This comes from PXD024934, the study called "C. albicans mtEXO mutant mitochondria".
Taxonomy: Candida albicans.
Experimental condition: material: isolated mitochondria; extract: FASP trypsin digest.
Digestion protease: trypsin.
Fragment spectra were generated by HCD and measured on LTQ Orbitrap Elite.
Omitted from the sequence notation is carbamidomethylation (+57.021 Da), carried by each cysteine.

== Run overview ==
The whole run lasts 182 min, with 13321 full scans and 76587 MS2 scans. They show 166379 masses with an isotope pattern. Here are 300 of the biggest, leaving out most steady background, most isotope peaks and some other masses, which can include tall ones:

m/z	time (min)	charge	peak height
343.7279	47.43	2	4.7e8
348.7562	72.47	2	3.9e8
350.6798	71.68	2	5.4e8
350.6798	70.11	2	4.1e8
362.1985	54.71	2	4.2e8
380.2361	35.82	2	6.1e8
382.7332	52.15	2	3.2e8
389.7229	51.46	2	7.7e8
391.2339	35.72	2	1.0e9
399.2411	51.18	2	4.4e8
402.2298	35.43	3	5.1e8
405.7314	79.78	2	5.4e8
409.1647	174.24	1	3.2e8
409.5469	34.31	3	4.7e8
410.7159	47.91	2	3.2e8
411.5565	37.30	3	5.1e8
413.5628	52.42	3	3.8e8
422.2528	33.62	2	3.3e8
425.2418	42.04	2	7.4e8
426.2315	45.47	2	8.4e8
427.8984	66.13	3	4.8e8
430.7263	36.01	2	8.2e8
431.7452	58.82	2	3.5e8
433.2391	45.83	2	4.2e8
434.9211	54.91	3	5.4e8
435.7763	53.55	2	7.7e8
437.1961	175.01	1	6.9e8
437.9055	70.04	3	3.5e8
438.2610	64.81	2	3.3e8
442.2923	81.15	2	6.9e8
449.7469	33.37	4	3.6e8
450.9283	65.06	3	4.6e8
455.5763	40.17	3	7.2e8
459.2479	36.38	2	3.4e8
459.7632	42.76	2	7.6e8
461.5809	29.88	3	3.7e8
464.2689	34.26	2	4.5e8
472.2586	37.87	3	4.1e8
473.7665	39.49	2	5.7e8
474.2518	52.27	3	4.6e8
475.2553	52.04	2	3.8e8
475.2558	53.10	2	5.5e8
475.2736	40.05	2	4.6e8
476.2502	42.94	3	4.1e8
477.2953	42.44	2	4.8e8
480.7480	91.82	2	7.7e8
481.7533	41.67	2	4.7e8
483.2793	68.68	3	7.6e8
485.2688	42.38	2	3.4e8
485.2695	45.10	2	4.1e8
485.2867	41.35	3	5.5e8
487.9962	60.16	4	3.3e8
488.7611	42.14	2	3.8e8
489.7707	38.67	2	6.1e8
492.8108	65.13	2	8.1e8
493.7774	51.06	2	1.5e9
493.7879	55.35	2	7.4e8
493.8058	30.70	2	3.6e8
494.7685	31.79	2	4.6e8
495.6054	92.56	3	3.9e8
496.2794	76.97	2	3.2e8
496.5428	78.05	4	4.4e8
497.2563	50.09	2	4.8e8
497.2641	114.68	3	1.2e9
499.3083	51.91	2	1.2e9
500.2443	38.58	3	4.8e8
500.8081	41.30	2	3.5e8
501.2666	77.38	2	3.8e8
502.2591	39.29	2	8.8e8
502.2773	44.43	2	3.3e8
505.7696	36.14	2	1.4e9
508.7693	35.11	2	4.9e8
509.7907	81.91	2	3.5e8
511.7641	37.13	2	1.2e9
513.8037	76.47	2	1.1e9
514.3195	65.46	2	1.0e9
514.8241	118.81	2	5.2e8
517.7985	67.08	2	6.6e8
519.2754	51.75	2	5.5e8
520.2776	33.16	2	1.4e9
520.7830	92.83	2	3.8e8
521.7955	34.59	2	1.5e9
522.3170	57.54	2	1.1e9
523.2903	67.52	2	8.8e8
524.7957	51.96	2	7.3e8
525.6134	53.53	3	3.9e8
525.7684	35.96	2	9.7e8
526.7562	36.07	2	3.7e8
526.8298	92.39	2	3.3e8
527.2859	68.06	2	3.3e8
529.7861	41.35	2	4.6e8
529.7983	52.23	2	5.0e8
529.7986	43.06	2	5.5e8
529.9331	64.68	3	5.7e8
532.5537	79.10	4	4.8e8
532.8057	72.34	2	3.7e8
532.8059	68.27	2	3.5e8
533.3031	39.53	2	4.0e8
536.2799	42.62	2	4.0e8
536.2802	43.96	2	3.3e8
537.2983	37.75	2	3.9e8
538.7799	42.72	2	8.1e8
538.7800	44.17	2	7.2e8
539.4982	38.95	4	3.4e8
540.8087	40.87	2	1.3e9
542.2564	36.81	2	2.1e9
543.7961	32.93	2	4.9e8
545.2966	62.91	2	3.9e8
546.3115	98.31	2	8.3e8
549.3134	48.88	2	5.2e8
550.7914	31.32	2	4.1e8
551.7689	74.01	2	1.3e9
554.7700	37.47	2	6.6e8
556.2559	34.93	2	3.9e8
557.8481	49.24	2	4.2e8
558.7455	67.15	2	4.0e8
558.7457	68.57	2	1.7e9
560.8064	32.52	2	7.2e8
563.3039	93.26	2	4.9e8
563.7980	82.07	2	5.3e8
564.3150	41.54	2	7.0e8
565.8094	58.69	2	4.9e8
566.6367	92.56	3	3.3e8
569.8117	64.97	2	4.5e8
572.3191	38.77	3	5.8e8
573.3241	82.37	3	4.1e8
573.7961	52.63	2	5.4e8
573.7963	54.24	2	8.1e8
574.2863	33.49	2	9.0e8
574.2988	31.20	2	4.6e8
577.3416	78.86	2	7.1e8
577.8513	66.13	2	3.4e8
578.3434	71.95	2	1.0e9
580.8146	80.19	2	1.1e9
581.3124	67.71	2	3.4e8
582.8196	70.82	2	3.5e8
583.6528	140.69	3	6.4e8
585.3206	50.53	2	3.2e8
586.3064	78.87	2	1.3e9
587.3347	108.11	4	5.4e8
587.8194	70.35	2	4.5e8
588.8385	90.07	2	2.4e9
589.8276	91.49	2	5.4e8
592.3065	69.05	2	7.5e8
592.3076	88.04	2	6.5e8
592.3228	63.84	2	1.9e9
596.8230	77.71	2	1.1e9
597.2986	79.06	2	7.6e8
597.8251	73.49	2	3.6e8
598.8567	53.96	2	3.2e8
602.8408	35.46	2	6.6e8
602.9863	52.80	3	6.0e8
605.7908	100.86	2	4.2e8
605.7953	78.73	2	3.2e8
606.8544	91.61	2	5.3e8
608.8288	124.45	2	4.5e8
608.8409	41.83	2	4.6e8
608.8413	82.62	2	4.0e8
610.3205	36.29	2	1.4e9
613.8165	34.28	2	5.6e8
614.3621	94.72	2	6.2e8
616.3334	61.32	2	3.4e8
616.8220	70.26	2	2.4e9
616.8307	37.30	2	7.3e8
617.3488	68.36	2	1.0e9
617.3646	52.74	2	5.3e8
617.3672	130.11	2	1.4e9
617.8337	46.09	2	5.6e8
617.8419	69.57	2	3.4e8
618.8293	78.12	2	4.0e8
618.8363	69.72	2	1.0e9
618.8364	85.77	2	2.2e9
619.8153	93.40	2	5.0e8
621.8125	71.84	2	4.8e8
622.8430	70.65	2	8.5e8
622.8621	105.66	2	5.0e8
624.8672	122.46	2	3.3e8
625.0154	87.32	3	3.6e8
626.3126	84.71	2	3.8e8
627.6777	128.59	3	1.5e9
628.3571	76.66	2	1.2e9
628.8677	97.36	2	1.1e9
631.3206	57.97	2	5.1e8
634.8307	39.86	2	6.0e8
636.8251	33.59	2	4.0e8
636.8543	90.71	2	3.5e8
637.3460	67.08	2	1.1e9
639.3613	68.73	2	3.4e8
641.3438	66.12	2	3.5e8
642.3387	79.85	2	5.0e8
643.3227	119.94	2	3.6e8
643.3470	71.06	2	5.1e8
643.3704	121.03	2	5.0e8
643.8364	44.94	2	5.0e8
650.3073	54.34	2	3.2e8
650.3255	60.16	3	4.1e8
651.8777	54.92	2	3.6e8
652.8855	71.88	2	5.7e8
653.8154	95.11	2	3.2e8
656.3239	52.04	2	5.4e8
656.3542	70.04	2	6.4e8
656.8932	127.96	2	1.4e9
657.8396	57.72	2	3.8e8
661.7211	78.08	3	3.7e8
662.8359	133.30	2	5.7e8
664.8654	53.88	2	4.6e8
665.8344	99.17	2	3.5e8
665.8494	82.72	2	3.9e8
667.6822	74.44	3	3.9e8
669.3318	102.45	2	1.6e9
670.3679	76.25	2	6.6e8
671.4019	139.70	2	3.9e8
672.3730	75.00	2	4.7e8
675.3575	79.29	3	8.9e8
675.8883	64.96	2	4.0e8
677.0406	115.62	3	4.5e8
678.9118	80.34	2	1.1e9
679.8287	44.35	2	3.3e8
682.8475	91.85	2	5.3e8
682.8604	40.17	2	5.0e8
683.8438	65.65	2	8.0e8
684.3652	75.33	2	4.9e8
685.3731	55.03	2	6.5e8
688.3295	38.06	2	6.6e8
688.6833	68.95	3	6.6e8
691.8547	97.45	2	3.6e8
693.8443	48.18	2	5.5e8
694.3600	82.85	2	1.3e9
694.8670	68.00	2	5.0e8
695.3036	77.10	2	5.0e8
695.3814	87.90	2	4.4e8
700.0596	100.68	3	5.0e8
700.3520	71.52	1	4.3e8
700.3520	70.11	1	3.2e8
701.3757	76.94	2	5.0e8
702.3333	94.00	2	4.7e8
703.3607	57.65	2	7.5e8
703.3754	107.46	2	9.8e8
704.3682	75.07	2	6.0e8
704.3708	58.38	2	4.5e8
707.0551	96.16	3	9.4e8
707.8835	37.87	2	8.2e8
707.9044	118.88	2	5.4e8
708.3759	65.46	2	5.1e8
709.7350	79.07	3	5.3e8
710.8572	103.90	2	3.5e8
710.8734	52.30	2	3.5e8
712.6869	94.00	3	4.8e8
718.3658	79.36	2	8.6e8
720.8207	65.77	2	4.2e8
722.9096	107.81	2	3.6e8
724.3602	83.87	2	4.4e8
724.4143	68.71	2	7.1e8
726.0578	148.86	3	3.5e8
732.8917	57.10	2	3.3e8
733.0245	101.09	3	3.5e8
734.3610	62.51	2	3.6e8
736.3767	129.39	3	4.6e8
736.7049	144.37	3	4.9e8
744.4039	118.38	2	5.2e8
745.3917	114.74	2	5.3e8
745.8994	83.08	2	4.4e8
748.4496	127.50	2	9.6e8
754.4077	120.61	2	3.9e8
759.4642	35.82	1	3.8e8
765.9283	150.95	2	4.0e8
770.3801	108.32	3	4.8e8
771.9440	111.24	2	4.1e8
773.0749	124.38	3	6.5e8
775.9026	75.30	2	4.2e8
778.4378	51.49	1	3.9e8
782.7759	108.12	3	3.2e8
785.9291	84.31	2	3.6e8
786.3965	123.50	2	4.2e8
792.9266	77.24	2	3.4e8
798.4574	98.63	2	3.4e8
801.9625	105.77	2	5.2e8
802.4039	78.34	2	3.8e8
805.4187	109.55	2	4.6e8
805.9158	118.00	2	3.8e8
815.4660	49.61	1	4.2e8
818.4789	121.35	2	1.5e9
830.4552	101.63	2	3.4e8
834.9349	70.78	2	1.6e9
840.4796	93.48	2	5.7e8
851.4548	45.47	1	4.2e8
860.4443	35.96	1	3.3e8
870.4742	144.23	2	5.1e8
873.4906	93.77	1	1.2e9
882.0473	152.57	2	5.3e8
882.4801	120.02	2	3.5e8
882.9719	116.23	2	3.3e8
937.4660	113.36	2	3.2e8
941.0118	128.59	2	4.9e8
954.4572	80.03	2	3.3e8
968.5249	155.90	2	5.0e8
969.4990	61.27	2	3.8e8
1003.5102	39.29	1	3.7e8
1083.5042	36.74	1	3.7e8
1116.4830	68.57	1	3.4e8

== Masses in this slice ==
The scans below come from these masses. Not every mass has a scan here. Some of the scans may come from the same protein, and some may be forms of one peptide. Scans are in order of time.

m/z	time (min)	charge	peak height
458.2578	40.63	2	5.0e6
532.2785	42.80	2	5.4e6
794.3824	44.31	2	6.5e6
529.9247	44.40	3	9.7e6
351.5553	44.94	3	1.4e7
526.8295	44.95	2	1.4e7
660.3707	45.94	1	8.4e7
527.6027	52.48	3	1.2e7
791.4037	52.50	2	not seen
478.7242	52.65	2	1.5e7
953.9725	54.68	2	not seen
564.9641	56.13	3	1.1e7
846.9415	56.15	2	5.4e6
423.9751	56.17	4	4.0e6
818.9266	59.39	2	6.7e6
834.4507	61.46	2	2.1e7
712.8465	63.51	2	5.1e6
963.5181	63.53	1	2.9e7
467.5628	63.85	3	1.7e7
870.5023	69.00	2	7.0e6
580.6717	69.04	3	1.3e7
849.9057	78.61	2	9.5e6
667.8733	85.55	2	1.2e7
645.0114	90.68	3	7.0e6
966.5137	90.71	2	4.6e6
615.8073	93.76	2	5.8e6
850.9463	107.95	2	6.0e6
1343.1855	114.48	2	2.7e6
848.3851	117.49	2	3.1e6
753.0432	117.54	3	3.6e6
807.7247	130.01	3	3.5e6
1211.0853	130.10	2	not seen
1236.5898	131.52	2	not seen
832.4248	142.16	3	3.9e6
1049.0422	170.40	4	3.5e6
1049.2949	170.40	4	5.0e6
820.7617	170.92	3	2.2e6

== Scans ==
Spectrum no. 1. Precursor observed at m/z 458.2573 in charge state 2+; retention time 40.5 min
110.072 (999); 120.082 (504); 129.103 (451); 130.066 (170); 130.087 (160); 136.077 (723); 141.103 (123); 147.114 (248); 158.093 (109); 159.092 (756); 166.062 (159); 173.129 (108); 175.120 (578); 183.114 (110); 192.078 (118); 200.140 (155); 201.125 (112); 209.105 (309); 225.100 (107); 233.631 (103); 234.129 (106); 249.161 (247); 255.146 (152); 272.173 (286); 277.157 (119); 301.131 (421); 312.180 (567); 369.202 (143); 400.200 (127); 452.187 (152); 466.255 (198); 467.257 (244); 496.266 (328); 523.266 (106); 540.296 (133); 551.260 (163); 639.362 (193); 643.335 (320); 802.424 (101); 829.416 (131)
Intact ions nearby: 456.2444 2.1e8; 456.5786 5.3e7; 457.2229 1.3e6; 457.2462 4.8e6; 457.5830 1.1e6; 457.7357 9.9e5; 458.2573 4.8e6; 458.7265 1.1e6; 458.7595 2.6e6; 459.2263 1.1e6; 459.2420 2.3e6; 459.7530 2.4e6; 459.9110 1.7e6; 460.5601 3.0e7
Interpretation: IYVLDHR (99%)
Peak labels: imm. H = 110.07; imm. Y = 136.08; y1-NH3+ = 158.09; y1+ = 175.12; a2+ = 249.16; b2+ = 277.16; y2+ = 312.18; y4-NH3+ = 523.27; y4+ = 540.30; y5+ = 639.36; y6+ = 802.42

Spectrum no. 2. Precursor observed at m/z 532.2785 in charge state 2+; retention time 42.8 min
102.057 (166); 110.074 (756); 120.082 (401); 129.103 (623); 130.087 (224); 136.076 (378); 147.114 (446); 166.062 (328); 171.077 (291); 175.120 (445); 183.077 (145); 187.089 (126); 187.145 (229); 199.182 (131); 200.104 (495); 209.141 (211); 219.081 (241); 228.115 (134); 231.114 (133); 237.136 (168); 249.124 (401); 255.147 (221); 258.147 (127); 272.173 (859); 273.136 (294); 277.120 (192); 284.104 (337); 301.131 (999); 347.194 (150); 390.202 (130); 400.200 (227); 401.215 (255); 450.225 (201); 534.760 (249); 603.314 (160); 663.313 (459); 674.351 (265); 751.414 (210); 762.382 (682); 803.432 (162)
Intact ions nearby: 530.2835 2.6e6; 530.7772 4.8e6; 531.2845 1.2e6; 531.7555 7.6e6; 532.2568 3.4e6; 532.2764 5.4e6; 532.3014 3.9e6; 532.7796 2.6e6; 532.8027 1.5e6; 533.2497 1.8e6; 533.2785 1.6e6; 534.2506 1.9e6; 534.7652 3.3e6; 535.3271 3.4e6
Interpretation: EFIAAAANEK (99%)
Peak labels: imm. F = 120.08; y1-H2O+ = 129.10; y1-NH3+ = 130.09; y1+ = 147.11; a2+ = 249.12; y2-H2O+ = 258.15; b2+ = 277.12; b3+ = 390.20; b6+ = 603.31; b7+ = 674.35
Probably mixed in: YHVFDEPR/2 at m/z 531.76, with y1+ = 175.12; y2+ = 272.17; b2+ = 301.13; b3+ = 400.20; y3+ = 401.22; y5+ = 663.31; y6+ = 762.38

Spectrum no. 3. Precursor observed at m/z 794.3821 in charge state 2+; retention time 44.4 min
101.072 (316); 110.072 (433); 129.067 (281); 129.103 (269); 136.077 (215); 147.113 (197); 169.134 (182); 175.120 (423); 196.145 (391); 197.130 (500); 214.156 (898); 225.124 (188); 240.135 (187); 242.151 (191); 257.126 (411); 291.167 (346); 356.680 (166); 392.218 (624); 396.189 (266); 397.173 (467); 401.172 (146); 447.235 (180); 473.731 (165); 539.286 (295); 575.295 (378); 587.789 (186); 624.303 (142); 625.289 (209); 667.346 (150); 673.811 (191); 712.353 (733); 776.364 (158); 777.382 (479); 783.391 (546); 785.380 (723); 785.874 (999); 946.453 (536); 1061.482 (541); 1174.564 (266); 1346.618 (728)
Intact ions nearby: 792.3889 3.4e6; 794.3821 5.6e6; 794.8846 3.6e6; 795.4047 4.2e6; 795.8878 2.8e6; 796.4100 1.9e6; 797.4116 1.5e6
Interpretation: QIGDLDYAHQNSAR (99%)
Peak labels: a1+ = 101.07; imm. H = 110.07; imm. Y = 136.08; y1+ = 175.12; a2+ = 214.16; b2-NH3+ = 225.12; b2+ = 242.15; b4-H2O+ = 396.19; b4-NH3+ = 397.17; int. GDLD = 401.17; y4+ = 447.24; y8++ = 473.73; y5+ = 575.30; y10++ = 587.79; b6-H2O+ = 624.30; b6-NH3+ = 625.29; y12++ = 673.81; y6+ = 712.35; y7+ = 783.39; precursor-H2O++ = 785.38; precursor-NH3++ = 785.87; y8+ = 946.45; y9+ = 1061.48; y10+ = 1174.56; y12+ = 1346.62

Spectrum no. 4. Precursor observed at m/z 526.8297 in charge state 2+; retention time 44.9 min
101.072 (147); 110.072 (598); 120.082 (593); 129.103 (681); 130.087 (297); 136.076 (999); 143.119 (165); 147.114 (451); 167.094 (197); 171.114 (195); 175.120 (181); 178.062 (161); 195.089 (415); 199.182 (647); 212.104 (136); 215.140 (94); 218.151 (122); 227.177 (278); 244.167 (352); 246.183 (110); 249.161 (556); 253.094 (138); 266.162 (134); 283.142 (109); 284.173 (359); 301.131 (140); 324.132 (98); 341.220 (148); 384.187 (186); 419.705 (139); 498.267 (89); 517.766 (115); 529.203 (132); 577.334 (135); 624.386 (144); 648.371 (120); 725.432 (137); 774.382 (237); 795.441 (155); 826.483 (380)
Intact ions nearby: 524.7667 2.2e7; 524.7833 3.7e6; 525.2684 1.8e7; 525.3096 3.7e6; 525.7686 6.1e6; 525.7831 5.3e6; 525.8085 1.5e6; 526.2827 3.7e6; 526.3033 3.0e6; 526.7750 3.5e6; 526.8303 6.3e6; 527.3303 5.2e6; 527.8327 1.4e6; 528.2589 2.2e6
Interpretation: ILTTGALVHK (99%)
Peak labels: imm. H = 110.07; y1-H2O+ = 129.10; y1-NH3+ = 130.09; y1+ = 147.11; a2+ = 199.18; b2+ = 227.18; y2-H2O+ = 266.16; y2+ = 284.17; int. GALV = 341.22; y6+ = 624.39; y7+ = 725.43; y8+ = 826.48

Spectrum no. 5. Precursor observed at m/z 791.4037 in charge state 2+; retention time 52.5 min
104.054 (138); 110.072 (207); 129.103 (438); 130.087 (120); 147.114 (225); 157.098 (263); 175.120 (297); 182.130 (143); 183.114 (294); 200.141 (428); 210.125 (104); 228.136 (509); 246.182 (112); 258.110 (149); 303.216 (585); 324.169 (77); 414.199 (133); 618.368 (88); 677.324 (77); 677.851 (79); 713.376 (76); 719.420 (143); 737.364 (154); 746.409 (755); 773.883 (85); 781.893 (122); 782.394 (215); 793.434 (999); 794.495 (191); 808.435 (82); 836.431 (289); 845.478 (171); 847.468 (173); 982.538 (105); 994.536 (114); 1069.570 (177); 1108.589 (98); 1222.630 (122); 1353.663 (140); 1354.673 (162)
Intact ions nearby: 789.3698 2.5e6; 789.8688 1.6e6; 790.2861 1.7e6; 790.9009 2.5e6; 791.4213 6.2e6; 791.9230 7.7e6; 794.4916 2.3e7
Interpretation: QVMNNFQTSIDKR via the M+1 peak (99%)
Peak labels: imm. M = 104.05; y1+ = 175.12; a2+ = 200.14; b2-H2O+ = 210.13; b2+ = 228.14; y2+ = 303.22; y5+ = 618.37; precursor-H2O++ = 781.89; precursor-NH3++ = 782.39; y7+ = 847.47; y8+ = 994.54; y9+ = 1108.59; y10+ = 1222.63; y11+ = 1353.66; y11+ iso1 = 1354.67

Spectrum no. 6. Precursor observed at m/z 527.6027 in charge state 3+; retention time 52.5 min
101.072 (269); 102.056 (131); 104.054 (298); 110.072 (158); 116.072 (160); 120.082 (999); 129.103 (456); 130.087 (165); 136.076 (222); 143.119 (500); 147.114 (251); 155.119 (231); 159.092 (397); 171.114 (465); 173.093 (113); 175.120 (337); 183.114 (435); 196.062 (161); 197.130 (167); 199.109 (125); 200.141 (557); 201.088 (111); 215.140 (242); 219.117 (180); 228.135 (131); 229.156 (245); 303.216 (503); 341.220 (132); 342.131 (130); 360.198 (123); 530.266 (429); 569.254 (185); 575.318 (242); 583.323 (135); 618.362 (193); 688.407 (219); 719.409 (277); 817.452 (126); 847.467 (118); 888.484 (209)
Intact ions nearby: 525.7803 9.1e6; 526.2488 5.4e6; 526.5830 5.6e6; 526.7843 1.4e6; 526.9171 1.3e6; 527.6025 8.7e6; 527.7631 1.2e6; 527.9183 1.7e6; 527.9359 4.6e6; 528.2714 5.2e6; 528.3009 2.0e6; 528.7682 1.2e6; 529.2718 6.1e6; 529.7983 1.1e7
Interpretation: QVMNNFQTSIDKR (99%)
Peak labels: a1+ = 101.07; imm. M = 104.05; imm. F = 120.08; y1+ = 175.12; a2+ = 200.14; b2+ = 228.14; y2+ = 303.22; b5-H2O+ = 569.25; y5+ = 618.36; y6+ = 719.41; y7+ = 847.47

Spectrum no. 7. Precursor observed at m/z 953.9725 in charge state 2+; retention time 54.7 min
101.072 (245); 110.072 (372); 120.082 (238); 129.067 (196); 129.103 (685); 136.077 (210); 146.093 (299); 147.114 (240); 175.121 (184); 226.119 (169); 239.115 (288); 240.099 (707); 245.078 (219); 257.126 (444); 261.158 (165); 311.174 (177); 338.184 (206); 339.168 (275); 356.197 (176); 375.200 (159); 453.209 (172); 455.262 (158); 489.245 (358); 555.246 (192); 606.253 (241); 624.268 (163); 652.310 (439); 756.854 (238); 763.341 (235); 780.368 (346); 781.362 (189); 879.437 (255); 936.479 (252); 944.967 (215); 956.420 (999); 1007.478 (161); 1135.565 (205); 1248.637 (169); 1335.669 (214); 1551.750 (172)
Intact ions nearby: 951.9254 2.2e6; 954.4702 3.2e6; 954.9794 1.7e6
Interpretation: QQVDTSLQQVQYNNNK (99%)
Peak labels: a1+ = 101.07; y1-H2O+ = 129.10; imm. Y = 136.08; y1+ = 147.11; b2-H2O+ = 239.12; b2-NH3+ = 240.10; b2+ = 257.13; y2+ = 261.16; b3-H2O+ = 338.18; b3-NH3+ = 339.17; b3+ = 356.20; y3+ = 375.20; b4-H2O+ = 453.21; y4+ = 489.25; b5-NH3+ = 555.25; y5+ = 652.31; y6-NH3+ = 763.34; y6+ = 780.37; y7+ = 879.44; precursor-H2O++ = 944.97; y9+ = 1135.57; y10+ = 1248.64; y11+ = 1335.67; y13+ = 1551.75

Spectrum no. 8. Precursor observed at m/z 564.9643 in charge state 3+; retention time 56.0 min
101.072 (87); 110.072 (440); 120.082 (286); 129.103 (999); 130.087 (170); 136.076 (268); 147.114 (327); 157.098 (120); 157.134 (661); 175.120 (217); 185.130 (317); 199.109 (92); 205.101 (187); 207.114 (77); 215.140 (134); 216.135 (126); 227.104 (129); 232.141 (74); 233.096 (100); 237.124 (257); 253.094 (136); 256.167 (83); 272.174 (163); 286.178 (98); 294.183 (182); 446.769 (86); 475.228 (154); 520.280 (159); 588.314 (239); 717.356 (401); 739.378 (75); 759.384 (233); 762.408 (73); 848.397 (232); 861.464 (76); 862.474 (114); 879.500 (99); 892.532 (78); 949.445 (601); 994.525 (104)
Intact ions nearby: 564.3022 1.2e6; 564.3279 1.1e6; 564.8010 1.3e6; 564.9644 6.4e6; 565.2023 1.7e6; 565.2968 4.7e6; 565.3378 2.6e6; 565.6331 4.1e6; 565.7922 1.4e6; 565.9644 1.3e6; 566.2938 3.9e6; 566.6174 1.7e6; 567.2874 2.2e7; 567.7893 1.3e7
Interpretation: SKIETDEKELPEFK (90%)
Peak labels: imm. F = 120.08; y1-H2O+ = 129.10; y1-NH3+ = 130.09; y1+ = 147.11; b2-NH3+ = 199.11; b2+ = 216.14; y2+ = 294.18; y4+ = 520.28; y12++ = 739.38; y6+ = 762.41

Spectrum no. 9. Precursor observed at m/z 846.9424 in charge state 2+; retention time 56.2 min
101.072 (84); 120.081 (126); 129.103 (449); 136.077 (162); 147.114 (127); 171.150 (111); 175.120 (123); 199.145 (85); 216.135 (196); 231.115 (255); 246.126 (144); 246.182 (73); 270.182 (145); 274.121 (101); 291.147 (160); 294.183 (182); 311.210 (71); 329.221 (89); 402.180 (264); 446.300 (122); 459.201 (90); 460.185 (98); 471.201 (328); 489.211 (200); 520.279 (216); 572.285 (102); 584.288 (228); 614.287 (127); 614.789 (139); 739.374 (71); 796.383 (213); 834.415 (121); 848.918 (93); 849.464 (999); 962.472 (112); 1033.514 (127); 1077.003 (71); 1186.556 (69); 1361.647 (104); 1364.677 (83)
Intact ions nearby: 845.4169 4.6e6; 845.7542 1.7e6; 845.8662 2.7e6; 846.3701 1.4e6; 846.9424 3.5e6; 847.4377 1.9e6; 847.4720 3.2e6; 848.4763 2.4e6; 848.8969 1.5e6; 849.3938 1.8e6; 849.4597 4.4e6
Same neutral mass as scan 8, in a different charge state and at about the same time. The peaks in common include that scan's b2+, y1+, y2+, y4+ and y12++.
Interpretation: SKIETDEKELPEFK (90%)
Peak labels: imm. F = 120.08; y1-H2O+ = 129.10; y1+ = 147.11; b2+ = 216.14; y2+ = 294.18; b3-H2O+ = 311.21; b3+ = 329.22; y4+ = 520.28; y12++ = 739.37; y11+ = 1364.68

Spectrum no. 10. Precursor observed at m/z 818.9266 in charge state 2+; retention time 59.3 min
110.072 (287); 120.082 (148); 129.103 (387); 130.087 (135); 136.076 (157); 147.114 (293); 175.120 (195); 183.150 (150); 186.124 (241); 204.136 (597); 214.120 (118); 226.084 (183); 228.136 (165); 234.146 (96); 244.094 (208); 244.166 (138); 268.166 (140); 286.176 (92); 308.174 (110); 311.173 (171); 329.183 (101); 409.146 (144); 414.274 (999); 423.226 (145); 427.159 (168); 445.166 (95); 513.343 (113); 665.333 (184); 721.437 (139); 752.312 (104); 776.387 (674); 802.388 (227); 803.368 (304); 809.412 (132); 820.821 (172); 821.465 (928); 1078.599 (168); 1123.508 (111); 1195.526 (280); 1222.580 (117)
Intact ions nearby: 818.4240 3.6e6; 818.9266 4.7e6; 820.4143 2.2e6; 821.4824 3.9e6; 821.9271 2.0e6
Interpretation: ENNSIEEVHAVPIGK via the M+1 peak (99%)
Peak labels: imm. H = 110.07; y1-H2O+ = 129.10; y1-NH3+ = 130.09; y1+ = 147.11; y2-H2O+ = 186.12; y2+ = 204.14; b2-H2O+ = 226.08; b2+ = 244.09; int. AVP = 268.17; int. VHA = 308.17; y4+ = 414.27; b4-H2O+ = 427.16; b4+ = 445.17; y5+ = 513.34; y7+ = 721.44; precursor-H2O++ = 809.41; y10+ = 1078.60; b10+ = 1123.51; b11+ = 1222.58

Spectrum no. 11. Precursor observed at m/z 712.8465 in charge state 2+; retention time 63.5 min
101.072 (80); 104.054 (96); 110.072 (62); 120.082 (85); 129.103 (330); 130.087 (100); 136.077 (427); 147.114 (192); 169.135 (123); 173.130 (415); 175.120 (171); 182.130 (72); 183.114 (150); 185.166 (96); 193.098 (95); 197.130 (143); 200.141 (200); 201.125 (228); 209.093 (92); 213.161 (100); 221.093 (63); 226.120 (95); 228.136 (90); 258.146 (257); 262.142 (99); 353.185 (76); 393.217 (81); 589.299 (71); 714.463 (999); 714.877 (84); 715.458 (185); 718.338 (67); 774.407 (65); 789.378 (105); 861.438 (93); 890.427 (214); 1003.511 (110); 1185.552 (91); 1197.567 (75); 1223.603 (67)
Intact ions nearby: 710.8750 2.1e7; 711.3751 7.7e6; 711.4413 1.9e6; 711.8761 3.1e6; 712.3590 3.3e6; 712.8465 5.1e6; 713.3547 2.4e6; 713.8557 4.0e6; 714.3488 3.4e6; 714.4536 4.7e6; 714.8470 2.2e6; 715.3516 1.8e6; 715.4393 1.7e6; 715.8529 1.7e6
Interpretation: QVMNNFQTSIDK (90%)
Peak labels: a1+ = 101.07; imm. M = 104.05; imm. F = 120.08; y1-H2O+ = 129.10; y1-NH3+ = 130.09; y1+ = 147.11; a2+ = 200.14; b2+ = 228.14; y2+ = 262.14; y10+ = 1197.57
Probably mixed in: SLGYLTAEANEQK/2 at m/z 712.36, with b2+ = 201.13; b3+ = 258.15; y6+ = 718.34; y7+ = 789.38; y8+ = 890.43; y9+ = 1003.51

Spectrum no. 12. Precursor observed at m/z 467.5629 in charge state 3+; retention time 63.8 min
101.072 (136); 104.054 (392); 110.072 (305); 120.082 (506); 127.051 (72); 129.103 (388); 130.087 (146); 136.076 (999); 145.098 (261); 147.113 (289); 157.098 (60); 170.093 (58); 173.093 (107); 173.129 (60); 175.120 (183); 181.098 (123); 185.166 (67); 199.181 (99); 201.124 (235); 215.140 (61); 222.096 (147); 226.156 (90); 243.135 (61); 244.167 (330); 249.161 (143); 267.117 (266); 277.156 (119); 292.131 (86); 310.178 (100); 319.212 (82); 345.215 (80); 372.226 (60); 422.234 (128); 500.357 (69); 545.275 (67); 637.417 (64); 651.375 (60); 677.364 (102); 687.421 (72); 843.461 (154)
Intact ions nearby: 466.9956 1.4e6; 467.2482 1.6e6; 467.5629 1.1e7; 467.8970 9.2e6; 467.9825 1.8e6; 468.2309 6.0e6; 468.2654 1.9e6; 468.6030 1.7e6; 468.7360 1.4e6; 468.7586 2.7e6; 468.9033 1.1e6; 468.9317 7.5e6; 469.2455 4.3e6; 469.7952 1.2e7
Interpretation: MYQFSHYVTPK (60%); something unlisted (40%)
Peak labels: imm. Q = 101.07; imm. M = 104.05; imm. H = 110.07; imm. F = 120.08; y1-H2O+ = 129.10; y1-NH3+ = 130.09; imm. Y = 136.08; y1+ = 147.11; int. VT-CO = 173.13; int. VT = 201.12; y2-H2O+ = 226.16; y2+ = 244.17; a2+ = 267.12; int. YQ = 292.13; y3+ = 345.22; y9-NH3++ = 545.28

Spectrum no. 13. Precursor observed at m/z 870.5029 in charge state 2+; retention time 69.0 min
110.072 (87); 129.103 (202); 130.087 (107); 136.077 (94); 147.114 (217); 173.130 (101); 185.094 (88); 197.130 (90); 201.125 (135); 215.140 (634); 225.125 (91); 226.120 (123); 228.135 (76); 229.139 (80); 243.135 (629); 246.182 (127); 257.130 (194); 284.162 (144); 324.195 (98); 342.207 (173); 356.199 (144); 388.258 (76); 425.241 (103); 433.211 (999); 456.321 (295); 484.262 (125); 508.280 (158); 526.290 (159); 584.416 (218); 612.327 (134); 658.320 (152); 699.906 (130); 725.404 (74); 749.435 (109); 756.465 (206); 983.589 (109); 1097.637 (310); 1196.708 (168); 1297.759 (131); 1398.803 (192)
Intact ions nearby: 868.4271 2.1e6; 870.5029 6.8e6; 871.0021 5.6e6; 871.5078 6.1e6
Interpretation: EIVTTVNNLGDKPIVK (99%)
Peak labels: y1-H2O+ = 129.10; y1-NH3+ = 130.09; y1+ = 147.11; int. VT-CO = 173.13; int. VT = 201.13; a2+ = 215.14; b2-H2O+ = 225.13; int. NL = 228.14; b2+ = 243.14; y2+ = 246.18; b3-H2O+ = 324.20; b3+ = 342.21; b4-H2O+ = 425.24; y4+ = 456.32; b5-H2O+ = 526.29; y5+ = 584.42; y13++ = 699.91; y14++ = 749.44; y7+ = 756.47; y9+ = 983.59; y10+ = 1097.64; y11+ = 1196.71; y12+ = 1297.76; y13+ = 1398.80

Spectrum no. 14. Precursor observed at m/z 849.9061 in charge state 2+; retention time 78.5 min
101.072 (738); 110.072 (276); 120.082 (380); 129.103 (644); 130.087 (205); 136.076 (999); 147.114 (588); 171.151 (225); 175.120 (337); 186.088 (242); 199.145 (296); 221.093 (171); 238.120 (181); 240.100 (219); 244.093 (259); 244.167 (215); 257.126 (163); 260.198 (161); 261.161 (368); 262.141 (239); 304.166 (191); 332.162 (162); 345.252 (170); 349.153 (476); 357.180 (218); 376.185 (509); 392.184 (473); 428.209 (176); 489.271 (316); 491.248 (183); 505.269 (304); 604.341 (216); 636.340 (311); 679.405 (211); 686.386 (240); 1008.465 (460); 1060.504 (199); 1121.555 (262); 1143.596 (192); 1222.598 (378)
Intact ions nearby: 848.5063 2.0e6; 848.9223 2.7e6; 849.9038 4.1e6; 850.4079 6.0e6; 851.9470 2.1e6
Interpretation: YGQQTLNEEFLNDK (99%)
Peak labels: imm. Q = 101.07; imm. F = 120.08; y1-H2O+ = 129.10; y1-NH3+ = 130.09; imm. Y = 136.08; y1+ = 147.11; int. GQ = 186.09; b2+ = 221.09; int. NE = 244.09; int. QQ = 257.13; int. FL = 261.16; y2+ = 262.14; b3+ = 349.15; int. LNE = 357.18; y3+ = 376.19; y4+ = 489.27; y5+ = 636.34; y8+ = 1008.47; y9+ = 1121.56; y10+ = 1222.60

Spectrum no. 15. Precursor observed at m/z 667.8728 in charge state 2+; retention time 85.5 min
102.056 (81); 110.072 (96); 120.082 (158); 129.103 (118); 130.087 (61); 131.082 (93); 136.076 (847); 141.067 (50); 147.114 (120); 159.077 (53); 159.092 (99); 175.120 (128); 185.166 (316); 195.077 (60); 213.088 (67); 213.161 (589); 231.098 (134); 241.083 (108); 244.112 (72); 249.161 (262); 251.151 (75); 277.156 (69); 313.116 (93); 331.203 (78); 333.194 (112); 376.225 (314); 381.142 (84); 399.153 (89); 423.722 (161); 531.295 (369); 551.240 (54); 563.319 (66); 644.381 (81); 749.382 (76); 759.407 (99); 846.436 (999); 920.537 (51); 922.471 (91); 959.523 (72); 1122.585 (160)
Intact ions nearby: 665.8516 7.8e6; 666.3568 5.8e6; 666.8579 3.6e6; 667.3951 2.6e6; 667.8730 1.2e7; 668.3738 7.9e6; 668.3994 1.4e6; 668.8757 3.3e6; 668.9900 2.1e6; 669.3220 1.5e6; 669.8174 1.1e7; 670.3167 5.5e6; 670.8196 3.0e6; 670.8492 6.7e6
Interpretation: LVYIPGESSLTR (99%)
Peak labels: imm. E = 102.06; imm. Y = 136.08; y1+ = 175.12; a2+ = 185.17; b2+ = 213.16; int. YI-CO = 249.16; int. YI = 277.16; b3+ = 376.23; y8++ = 423.72; y5+ = 563.32; y7+ = 749.38; y8+ = 846.44; y9+ = 959.52; y10+ = 1122.59

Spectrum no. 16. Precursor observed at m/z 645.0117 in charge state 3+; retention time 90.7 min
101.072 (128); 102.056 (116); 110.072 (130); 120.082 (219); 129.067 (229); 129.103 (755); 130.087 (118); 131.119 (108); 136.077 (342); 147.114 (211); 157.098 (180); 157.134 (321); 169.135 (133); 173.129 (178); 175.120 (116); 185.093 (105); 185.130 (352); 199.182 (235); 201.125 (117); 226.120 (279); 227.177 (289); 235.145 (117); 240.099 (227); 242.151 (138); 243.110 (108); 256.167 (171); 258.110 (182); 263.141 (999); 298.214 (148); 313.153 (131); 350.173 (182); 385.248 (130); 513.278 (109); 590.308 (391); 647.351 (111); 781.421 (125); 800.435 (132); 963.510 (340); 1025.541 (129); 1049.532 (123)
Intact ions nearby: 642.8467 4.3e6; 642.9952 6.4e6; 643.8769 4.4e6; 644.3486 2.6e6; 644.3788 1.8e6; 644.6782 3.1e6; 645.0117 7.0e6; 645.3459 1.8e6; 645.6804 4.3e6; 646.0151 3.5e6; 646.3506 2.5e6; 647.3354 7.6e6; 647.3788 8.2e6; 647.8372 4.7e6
Interpretation: EQLPSQLTLHTLYSSSK via the M+1 peak (60%); something unlisted (40%)
Peak labels: imm. Q = 101.07; a1+ = 102.06; imm. H = 110.07; y1-H2O+ = 129.10; y1-NH3+ = 130.09; imm. Y = 136.08; y1+ = 147.11; b2-H2O+ = 240.10; b2+ = 258.11; y14++ = 781.42

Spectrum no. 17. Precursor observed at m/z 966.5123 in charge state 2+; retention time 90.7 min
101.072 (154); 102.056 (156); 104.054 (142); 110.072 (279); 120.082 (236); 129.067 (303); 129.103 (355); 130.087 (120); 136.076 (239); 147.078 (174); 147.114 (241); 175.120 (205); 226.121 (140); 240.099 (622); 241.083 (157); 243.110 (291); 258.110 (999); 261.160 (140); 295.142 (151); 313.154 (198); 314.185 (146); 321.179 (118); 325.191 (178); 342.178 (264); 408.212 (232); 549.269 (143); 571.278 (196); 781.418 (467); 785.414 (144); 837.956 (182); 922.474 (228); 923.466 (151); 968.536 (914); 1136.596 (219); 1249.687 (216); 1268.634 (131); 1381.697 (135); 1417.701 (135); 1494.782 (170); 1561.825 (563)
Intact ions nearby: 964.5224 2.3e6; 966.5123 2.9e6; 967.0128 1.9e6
Interpretation: EQLPSQLTLHTLYSSSK (99%)
Peak labels: imm. Q = 101.07; a1+ = 102.06; imm. H = 110.07; y1-H2O+ = 129.10; y1-NH3+ = 130.09; imm. Y = 136.08; y1+ = 147.11; b2-H2O+ = 240.10; b2-NH3+ = 241.08; b2+ = 258.11; int. PSQ-H2O = 295.14; int. PSQ = 313.15; y3+ = 321.18; y4+ = 408.21; y5+ = 571.28; y14++ = 781.42; y7+ = 785.41; y15++ = 837.96; y8+ = 922.47; y10+ = 1136.60; y11+ = 1249.69; y14+ = 1561.83

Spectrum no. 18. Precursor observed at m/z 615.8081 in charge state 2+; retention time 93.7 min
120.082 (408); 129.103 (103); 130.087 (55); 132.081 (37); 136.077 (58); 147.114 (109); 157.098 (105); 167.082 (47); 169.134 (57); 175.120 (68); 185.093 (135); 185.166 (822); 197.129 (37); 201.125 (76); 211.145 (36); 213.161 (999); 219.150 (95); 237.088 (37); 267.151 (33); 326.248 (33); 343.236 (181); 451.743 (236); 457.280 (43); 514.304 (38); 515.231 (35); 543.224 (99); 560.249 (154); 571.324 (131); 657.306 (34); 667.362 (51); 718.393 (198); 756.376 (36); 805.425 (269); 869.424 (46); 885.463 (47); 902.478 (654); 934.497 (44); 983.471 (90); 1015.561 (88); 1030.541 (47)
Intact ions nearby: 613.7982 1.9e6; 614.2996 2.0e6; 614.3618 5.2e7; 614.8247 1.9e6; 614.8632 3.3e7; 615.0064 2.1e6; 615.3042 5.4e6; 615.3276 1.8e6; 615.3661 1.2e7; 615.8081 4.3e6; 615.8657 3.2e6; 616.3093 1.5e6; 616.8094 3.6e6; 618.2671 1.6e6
Interpretation: VFNSDLMFTR via the M+1 peak (65%); something unlisted (35%)
Peak labels: imm. F = 120.08; y1+ = 175.12; a2+ = 219.15; y5+ = 667.36; y7+ = 869.42; y8+ = 983.47

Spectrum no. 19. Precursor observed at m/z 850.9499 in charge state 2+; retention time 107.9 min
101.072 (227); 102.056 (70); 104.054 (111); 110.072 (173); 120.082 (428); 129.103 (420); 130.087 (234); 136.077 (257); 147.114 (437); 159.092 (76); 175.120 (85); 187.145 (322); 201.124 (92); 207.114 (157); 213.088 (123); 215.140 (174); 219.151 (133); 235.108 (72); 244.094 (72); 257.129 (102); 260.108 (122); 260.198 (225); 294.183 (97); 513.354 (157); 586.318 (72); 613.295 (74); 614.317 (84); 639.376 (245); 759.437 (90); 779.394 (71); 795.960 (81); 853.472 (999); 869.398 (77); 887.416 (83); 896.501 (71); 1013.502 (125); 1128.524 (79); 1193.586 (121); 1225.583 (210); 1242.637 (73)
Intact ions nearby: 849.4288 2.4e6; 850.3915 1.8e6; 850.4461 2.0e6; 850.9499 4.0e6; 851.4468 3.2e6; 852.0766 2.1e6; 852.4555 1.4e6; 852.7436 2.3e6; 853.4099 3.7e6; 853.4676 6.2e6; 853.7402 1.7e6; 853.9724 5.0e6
Interpretation: SFQESLLHN(deam)GVIDIK (55%); something unlisted (45%)
Peak labels: imm. Q = 101.07; imm. E = 102.06; imm. H = 110.07; imm. F = 120.08; y1-H2O+ = 129.10; y1-NH3+ = 130.09; y1+ = 147.11; a2+ = 207.11; b2+ = 235.11; y2+ = 260.20; y7+ = 759.44; y8+ = 896.50

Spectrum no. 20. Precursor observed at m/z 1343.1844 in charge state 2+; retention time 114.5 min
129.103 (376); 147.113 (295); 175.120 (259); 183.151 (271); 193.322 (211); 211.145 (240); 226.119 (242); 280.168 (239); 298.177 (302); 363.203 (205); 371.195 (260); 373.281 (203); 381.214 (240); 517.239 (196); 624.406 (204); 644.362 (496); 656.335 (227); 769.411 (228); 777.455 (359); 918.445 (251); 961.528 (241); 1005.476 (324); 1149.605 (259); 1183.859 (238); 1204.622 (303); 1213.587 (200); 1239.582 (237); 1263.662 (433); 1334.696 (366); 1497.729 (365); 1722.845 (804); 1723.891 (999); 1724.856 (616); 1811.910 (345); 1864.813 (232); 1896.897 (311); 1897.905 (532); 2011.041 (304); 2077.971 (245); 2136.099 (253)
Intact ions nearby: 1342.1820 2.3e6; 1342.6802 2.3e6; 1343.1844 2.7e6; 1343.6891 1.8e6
Interpretation: not identified

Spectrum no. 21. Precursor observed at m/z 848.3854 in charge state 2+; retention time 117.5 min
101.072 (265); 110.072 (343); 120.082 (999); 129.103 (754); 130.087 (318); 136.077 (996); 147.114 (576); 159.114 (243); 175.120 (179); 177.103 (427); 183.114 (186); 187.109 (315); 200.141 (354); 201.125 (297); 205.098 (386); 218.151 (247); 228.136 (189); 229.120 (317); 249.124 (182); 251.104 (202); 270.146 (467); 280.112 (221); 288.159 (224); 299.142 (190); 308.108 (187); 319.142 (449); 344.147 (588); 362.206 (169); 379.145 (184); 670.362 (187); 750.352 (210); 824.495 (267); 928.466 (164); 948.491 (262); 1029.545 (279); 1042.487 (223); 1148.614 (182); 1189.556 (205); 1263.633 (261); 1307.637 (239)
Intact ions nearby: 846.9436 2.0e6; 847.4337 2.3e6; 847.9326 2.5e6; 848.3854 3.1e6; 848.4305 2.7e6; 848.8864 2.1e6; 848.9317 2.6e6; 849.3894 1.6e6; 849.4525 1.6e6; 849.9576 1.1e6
Interpretation: IDDYFNEEGFTFAK (99%)
Peak labels: imm. F = 120.08; y1-H2O+ = 129.10; y1-NH3+ = 130.09; imm. Y = 136.08; y1+ = 147.11; y2-H2O+ = 200.14; a2+ = 201.13; y2+ = 218.15; b2+ = 229.12; b3+ = 344.15; y6+ = 670.36; y9+ = 1042.49; y10+ = 1189.56

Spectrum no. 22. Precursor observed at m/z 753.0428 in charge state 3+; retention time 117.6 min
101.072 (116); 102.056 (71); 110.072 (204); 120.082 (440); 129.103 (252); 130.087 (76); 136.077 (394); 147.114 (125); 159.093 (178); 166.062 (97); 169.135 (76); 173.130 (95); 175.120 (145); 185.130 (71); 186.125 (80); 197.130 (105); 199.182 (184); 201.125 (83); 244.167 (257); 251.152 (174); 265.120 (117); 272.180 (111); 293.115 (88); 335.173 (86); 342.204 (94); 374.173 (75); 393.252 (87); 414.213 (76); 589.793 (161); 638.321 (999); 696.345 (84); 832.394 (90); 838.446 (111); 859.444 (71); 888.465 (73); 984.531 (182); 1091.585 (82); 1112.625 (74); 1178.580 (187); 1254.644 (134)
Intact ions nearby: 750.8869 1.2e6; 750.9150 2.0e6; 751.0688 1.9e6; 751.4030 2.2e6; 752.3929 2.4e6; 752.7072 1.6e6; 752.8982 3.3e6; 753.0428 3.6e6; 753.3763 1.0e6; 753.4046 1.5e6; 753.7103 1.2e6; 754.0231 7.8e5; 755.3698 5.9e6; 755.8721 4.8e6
Interpretation: LIDAPGLNMDSYQTTQVFSR via the M+1 peak (30%); something unlisted (70%)
Peak labels: imm. Q = 101.07; imm. F = 120.08; imm. Y = 136.08; y1+ = 175.12; a2+ = 199.18; b3+ = 342.20; y7+ = 838.45

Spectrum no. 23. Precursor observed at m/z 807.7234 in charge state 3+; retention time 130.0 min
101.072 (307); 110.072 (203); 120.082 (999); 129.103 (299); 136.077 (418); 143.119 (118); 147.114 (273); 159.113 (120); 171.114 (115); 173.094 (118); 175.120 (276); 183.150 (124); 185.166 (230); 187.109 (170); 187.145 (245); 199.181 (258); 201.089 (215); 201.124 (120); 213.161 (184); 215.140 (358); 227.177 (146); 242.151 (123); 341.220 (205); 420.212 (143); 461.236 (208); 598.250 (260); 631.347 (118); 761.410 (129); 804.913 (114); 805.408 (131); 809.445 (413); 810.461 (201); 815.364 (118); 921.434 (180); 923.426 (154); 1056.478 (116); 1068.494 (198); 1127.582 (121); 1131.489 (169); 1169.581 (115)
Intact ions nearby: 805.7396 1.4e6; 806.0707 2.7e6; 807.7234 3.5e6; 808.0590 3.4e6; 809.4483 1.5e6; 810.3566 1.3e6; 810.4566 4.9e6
Interpretation: ILPEDQQPCTAVFCEVIDASK via the M+1 peak (85%); something unlisted (15%)
Peak labels: imm. Q = 101.07; imm. F = 120.08; y1-H2O+ = 129.10; y1+ = 147.11; a2+ = 199.18; b2+ = 227.18; y4+ = 420.21; int. PEDQQ = 598.25; y7+ = 761.41; y8+ = 921.43

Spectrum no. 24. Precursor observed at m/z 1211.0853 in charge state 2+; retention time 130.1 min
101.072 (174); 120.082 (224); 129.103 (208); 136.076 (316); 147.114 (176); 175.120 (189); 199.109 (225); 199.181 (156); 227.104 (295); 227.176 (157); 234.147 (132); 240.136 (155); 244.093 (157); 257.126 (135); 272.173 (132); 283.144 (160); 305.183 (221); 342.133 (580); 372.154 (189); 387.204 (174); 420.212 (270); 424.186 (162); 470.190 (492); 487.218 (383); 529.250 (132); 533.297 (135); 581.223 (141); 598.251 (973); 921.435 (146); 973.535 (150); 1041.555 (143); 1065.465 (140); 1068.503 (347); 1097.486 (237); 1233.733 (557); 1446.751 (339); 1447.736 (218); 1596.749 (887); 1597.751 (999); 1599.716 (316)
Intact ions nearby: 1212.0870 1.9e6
Interpretation: ILPEDQQPCTAVFCEVIDASK via the M+1 peak (90%)
Peak labels: imm. Q = 101.07; imm. F = 120.08; y1-H2O+ = 129.10; y1+ = 147.11; a2+ = 199.18; b2+ = 227.18; y2+ = 234.15; y3+ = 305.18; int. PED = 342.13; int. DQQ = 372.15; y4+ = 420.21; int. PEDQ = 470.19; int. PCTAV = 529.25; y5+ = 533.30; int. PEDQQ = 598.25; y8+ = 921.44; y9+ = 1068.50; y19++ = 1097.49; y14+ = 1596.75; y14+ iso1 = 1597.75

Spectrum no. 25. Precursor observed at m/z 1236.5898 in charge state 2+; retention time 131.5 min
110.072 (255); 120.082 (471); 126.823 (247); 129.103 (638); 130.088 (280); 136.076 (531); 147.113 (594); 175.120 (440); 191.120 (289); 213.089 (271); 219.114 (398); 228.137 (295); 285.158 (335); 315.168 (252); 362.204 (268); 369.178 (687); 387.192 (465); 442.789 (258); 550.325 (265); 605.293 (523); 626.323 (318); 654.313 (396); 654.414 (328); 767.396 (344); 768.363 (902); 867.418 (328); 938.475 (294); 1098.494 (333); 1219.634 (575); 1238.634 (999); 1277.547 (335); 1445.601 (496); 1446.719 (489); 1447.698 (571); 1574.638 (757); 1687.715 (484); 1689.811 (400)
Interpretation: IGDTINGLIESTCTEVYNETNK via the M+1 peak (80%); IGDTIN(deam)GLIESTCTEVYNETNK (10%)
Either deamidation, or the instrument picked a heavier isotope.
Peak labels for the first candidate: y1-H2O+ = 129.10; y1-NH3+ = 130.09; imm. Y = 136.08; y1+ = 147.11; int. IN = 228.14; int. ING = 285.16; y3+ = 362.20; b4-H2O+ = 369.18; b4+ = 387.19; y5+ = 605.29; b7-NH3+ = 654.31; b8-NH3+ = 767.40; y6+ = 768.36; y7+ = 867.42; y12+ = 1445.60; y13+ = 1574.64; y14+ = 1687.72

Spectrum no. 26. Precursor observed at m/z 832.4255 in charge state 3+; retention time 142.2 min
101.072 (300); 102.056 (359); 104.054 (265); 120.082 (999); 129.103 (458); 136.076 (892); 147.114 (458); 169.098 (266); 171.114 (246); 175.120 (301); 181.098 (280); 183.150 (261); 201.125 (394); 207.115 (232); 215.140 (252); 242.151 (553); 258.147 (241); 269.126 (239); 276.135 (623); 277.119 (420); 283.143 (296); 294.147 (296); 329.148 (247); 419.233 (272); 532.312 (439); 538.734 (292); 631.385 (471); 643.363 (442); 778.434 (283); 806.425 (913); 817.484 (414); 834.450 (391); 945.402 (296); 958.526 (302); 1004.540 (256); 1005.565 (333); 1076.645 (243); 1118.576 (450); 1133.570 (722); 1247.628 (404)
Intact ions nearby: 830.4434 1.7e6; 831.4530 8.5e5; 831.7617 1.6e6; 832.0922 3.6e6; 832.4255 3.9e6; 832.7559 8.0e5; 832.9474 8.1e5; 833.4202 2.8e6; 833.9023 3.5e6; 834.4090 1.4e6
Interpretation: ERPIFYPTEIEDDASVVLNSAK via the M+2 peak (99%)
Peak labels: a1+ = 102.06; imm. F = 120.08; y1-H2O+ = 129.10; imm. Y = 136.08; y1+ = 147.11; y2-NH3+ = 201.13; y5-NH3++ = 258.15; b2-NH3+ = 269.13; y4+ = 419.23; y5+ = 532.31; y6+ = 631.39; b5+ = 643.36; a6+ = 778.43; b6+ = 806.43; y8+ = 817.48; b8+ = 1004.54; y11+ = 1118.58; b9+ = 1133.57; y12+ = 1247.63

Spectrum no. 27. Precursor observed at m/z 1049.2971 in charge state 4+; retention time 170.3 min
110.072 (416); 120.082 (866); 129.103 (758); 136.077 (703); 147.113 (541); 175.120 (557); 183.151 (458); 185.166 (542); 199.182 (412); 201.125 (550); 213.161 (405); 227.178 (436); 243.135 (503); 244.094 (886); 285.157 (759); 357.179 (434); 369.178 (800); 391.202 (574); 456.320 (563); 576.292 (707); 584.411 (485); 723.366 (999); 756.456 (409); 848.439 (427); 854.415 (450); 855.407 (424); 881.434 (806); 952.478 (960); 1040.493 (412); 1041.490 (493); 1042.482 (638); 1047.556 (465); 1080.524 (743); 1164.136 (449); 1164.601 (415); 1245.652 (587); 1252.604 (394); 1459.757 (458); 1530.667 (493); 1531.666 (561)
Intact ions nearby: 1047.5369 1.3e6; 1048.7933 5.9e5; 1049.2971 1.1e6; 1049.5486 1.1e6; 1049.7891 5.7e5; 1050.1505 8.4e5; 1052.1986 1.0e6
Interpretation: IGDTINGLIESTCTEVYNETNKEIVTTVNNLGDKPIVK via the M+2 peak (15%); IGDTINGLIESTCTEVYN(deam)ETNKEIVTTVNNLGDKPIVK via the M+1 peak (10%); IGDTINGLIESTCTEVYNETN(deam)KEIVTTVNNLGDKPIVK via the M+1 peak (10%); IGDTINGLIESTCTEVYNETNKEIVTTVN(deam)NLGDKPIVK via the M+1 peak (10%); something unlisted (55%)
Either deamidation, or the instrument picked a heavier isotope.
Peak labels for the first candidate: y1-H2O+ = 129.10; imm. Y = 136.08; y1+ = 147.11; b4-H2O+ = 369.18; y4+ = 456.32; y5+ = 584.41; y7+ = 756.46

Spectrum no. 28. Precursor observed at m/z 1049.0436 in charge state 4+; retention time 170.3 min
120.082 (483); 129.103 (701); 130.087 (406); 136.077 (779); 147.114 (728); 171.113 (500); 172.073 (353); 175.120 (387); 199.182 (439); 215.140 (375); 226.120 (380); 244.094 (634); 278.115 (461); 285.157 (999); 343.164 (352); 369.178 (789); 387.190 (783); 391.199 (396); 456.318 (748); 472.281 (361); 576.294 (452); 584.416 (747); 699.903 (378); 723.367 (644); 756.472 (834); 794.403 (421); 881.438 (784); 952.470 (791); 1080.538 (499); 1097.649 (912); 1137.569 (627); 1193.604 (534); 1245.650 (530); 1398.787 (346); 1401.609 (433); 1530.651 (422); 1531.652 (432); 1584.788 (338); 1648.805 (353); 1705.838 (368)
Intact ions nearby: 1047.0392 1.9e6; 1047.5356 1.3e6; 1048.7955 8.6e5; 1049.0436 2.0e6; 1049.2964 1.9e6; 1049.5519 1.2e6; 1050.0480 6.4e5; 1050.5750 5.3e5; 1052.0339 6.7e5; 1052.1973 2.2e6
Interpretation: IGDTINGLIESTCTEVYNETNKEIVTTVNNLGDKPIVK via the M+1 peak (20%); IGDTIN(deam)GLIESTCTEVYNETNKEIVTTVNNLGDKPIVK (15%); IGDTINGLIESTCTEVYN(deam)ETNKEIVTTVNNLGDKPIVK (10%); IGDTINGLIESTCTEVYNETN(deam)KEIVTTVNNLGDKPIVK (10%); something unlisted (45%)
Peak labels for the first candidate: y1-H2O+ = 129.10; y1-NH3+ = 130.09; imm. Y = 136.08; y1+ = 147.11; b2+ = 171.11; int. ING = 285.16; b4-H2O+ = 369.18; b4+ = 387.19; y4+ = 456.32; y5+ = 584.42; y13++ = 699.90; y7+ = 756.47; y10+ = 1097.65; y32+++ = 1193.60; y13+ = 1398.79

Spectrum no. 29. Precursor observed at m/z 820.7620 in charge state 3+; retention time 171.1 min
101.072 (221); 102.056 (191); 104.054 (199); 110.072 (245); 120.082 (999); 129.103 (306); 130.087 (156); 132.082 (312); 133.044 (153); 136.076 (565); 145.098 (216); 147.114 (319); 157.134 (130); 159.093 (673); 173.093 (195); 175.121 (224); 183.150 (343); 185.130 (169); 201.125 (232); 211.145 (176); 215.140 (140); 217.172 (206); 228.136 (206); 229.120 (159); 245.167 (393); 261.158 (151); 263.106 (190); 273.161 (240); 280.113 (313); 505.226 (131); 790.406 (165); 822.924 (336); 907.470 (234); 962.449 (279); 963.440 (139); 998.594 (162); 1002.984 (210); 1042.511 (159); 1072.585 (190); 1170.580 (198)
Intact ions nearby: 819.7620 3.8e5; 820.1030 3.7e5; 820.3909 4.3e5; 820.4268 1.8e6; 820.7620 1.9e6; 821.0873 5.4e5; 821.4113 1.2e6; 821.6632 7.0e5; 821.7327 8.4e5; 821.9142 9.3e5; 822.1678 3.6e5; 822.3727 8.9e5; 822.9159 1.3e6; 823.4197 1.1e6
Interpretation: IALDSSINQTIDLISELQDENK via the M+1 peak (60%); something unlisted (40%)
Peak labels: imm. Q = 101.07; imm. E = 102.06; y1-H2O+ = 129.10; y1-NH3+ = 130.09; y1+ = 147.11; a2+ = 157.13; b2+ = 185.13; y2+ = 261.16; y4+ = 505.23; y8+ = 962.45

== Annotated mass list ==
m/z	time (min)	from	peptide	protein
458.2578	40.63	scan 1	IYVLDHR	FZO1
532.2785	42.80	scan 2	EFIAAAANEK	FZO1
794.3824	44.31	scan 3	QIGDLDYAHQNSAR	FZO1
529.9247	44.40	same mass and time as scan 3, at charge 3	QIGDLDYAHQNSAR	FZO1
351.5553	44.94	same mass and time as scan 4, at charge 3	ILTTGALVHK	FZO1
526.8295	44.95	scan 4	ILTTGALVHK	FZO1
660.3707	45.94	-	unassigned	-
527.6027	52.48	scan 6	QVMNNFQTSIDKR	FZO1
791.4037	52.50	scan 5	QVMNNFQTSIDKR via the M+1 peak	FZO1
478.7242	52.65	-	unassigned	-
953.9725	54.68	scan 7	QQVDTSLQQVQYNNNK	FZO1
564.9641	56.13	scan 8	SKIETDEKELPEFK	FZO1
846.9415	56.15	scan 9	SKIETDEKELPEFK	FZO1
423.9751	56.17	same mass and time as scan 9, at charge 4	SKIETDEKELPEFK	FZO1
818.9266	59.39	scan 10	ENNSIEEVHAVPIGK via the M+1 peak	FZO1
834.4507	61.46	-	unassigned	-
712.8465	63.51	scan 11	QVMNNFQTSIDK	FZO1
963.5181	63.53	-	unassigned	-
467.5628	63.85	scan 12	MYQFSHYVTPK (uncertain)	FZO1, if the peptide is right
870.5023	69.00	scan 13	EIVTTVNNLGDKPIVK	FZO1
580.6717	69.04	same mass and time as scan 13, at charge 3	EIVTTVNNLGDKPIVK	FZO1
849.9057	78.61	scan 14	YGQQTLNEEFLNDK	FZO1
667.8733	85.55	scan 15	LVYIPGESSLTR	FZO1
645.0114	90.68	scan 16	EQLPSQLTLHTLYSSSK via the M+1 peak (uncertain)	FZO1, if the peptide is right
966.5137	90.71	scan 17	EQLPSQLTLHTLYSSSK	FZO1
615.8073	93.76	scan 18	VFNSDLMFTR via the M+1 peak (uncertain)	FZO1, if the peptide is right
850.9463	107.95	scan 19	SFQESLLHN(deam)GVIDIK (uncertain)	FZO1, if the peptide is right
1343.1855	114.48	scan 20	unassigned	-
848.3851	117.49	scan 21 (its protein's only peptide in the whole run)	IDDYFNEEGFTFAK	Uncharacterized protein (Q5AEG3) (rests on one peptide)
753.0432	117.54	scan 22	LIDAPGLNMDSYQTTQVFSR via the M+1 peak (only a guess)	FZO1, if the peptide is right
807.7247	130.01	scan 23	ILPEDQQPCTAVFCEVIDASK via the M+1 peak	FZO1
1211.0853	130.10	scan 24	ILPEDQQPCTAVFCEVIDASK via the M+1 peak	FZO1
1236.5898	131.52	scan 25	IGDTINGLIESTCTEVYNETNK via the M+1 peak (uncertain)	FZO1
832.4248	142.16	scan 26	ERPIFYPTEIEDDASVVLNSAK via the M+2 peak	FZO1
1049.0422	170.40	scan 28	IGDTINGLIESTCTEVYNETNKEIVTTVNNLGDKPIVK via the M+1 peak (only a guess)	FZO1, if the peptide is right
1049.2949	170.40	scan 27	IGDTINGLIESTCTEVYNETNKEIVTTVNNLGDKPIVK via the M+2 peak (only a guess)	FZO1, if the peptide is right
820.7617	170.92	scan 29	IALDSSINQTIDLISELQDENK via the M+1 peak (uncertain)	FZO1, if the peptide is right

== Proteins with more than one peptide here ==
- Scans 1, 2, 3, 4, 5, 6, 7, 8, 9, 10, 11, 13, 14, 15, 17, 23, 24, 25 and 26: 16 peptides of Mitofusin (FZO1, Q59P94). These scans cover residues 43-54, 79-94, 117-138, 156-169, 245-280, 313-319, 377-386, 538-575, 622-635, 710-736, 787-800 and 815-827 of its 874 residues. Scans 12, 16, 18, 19, 22, 27, 28 and 29 may belong here too.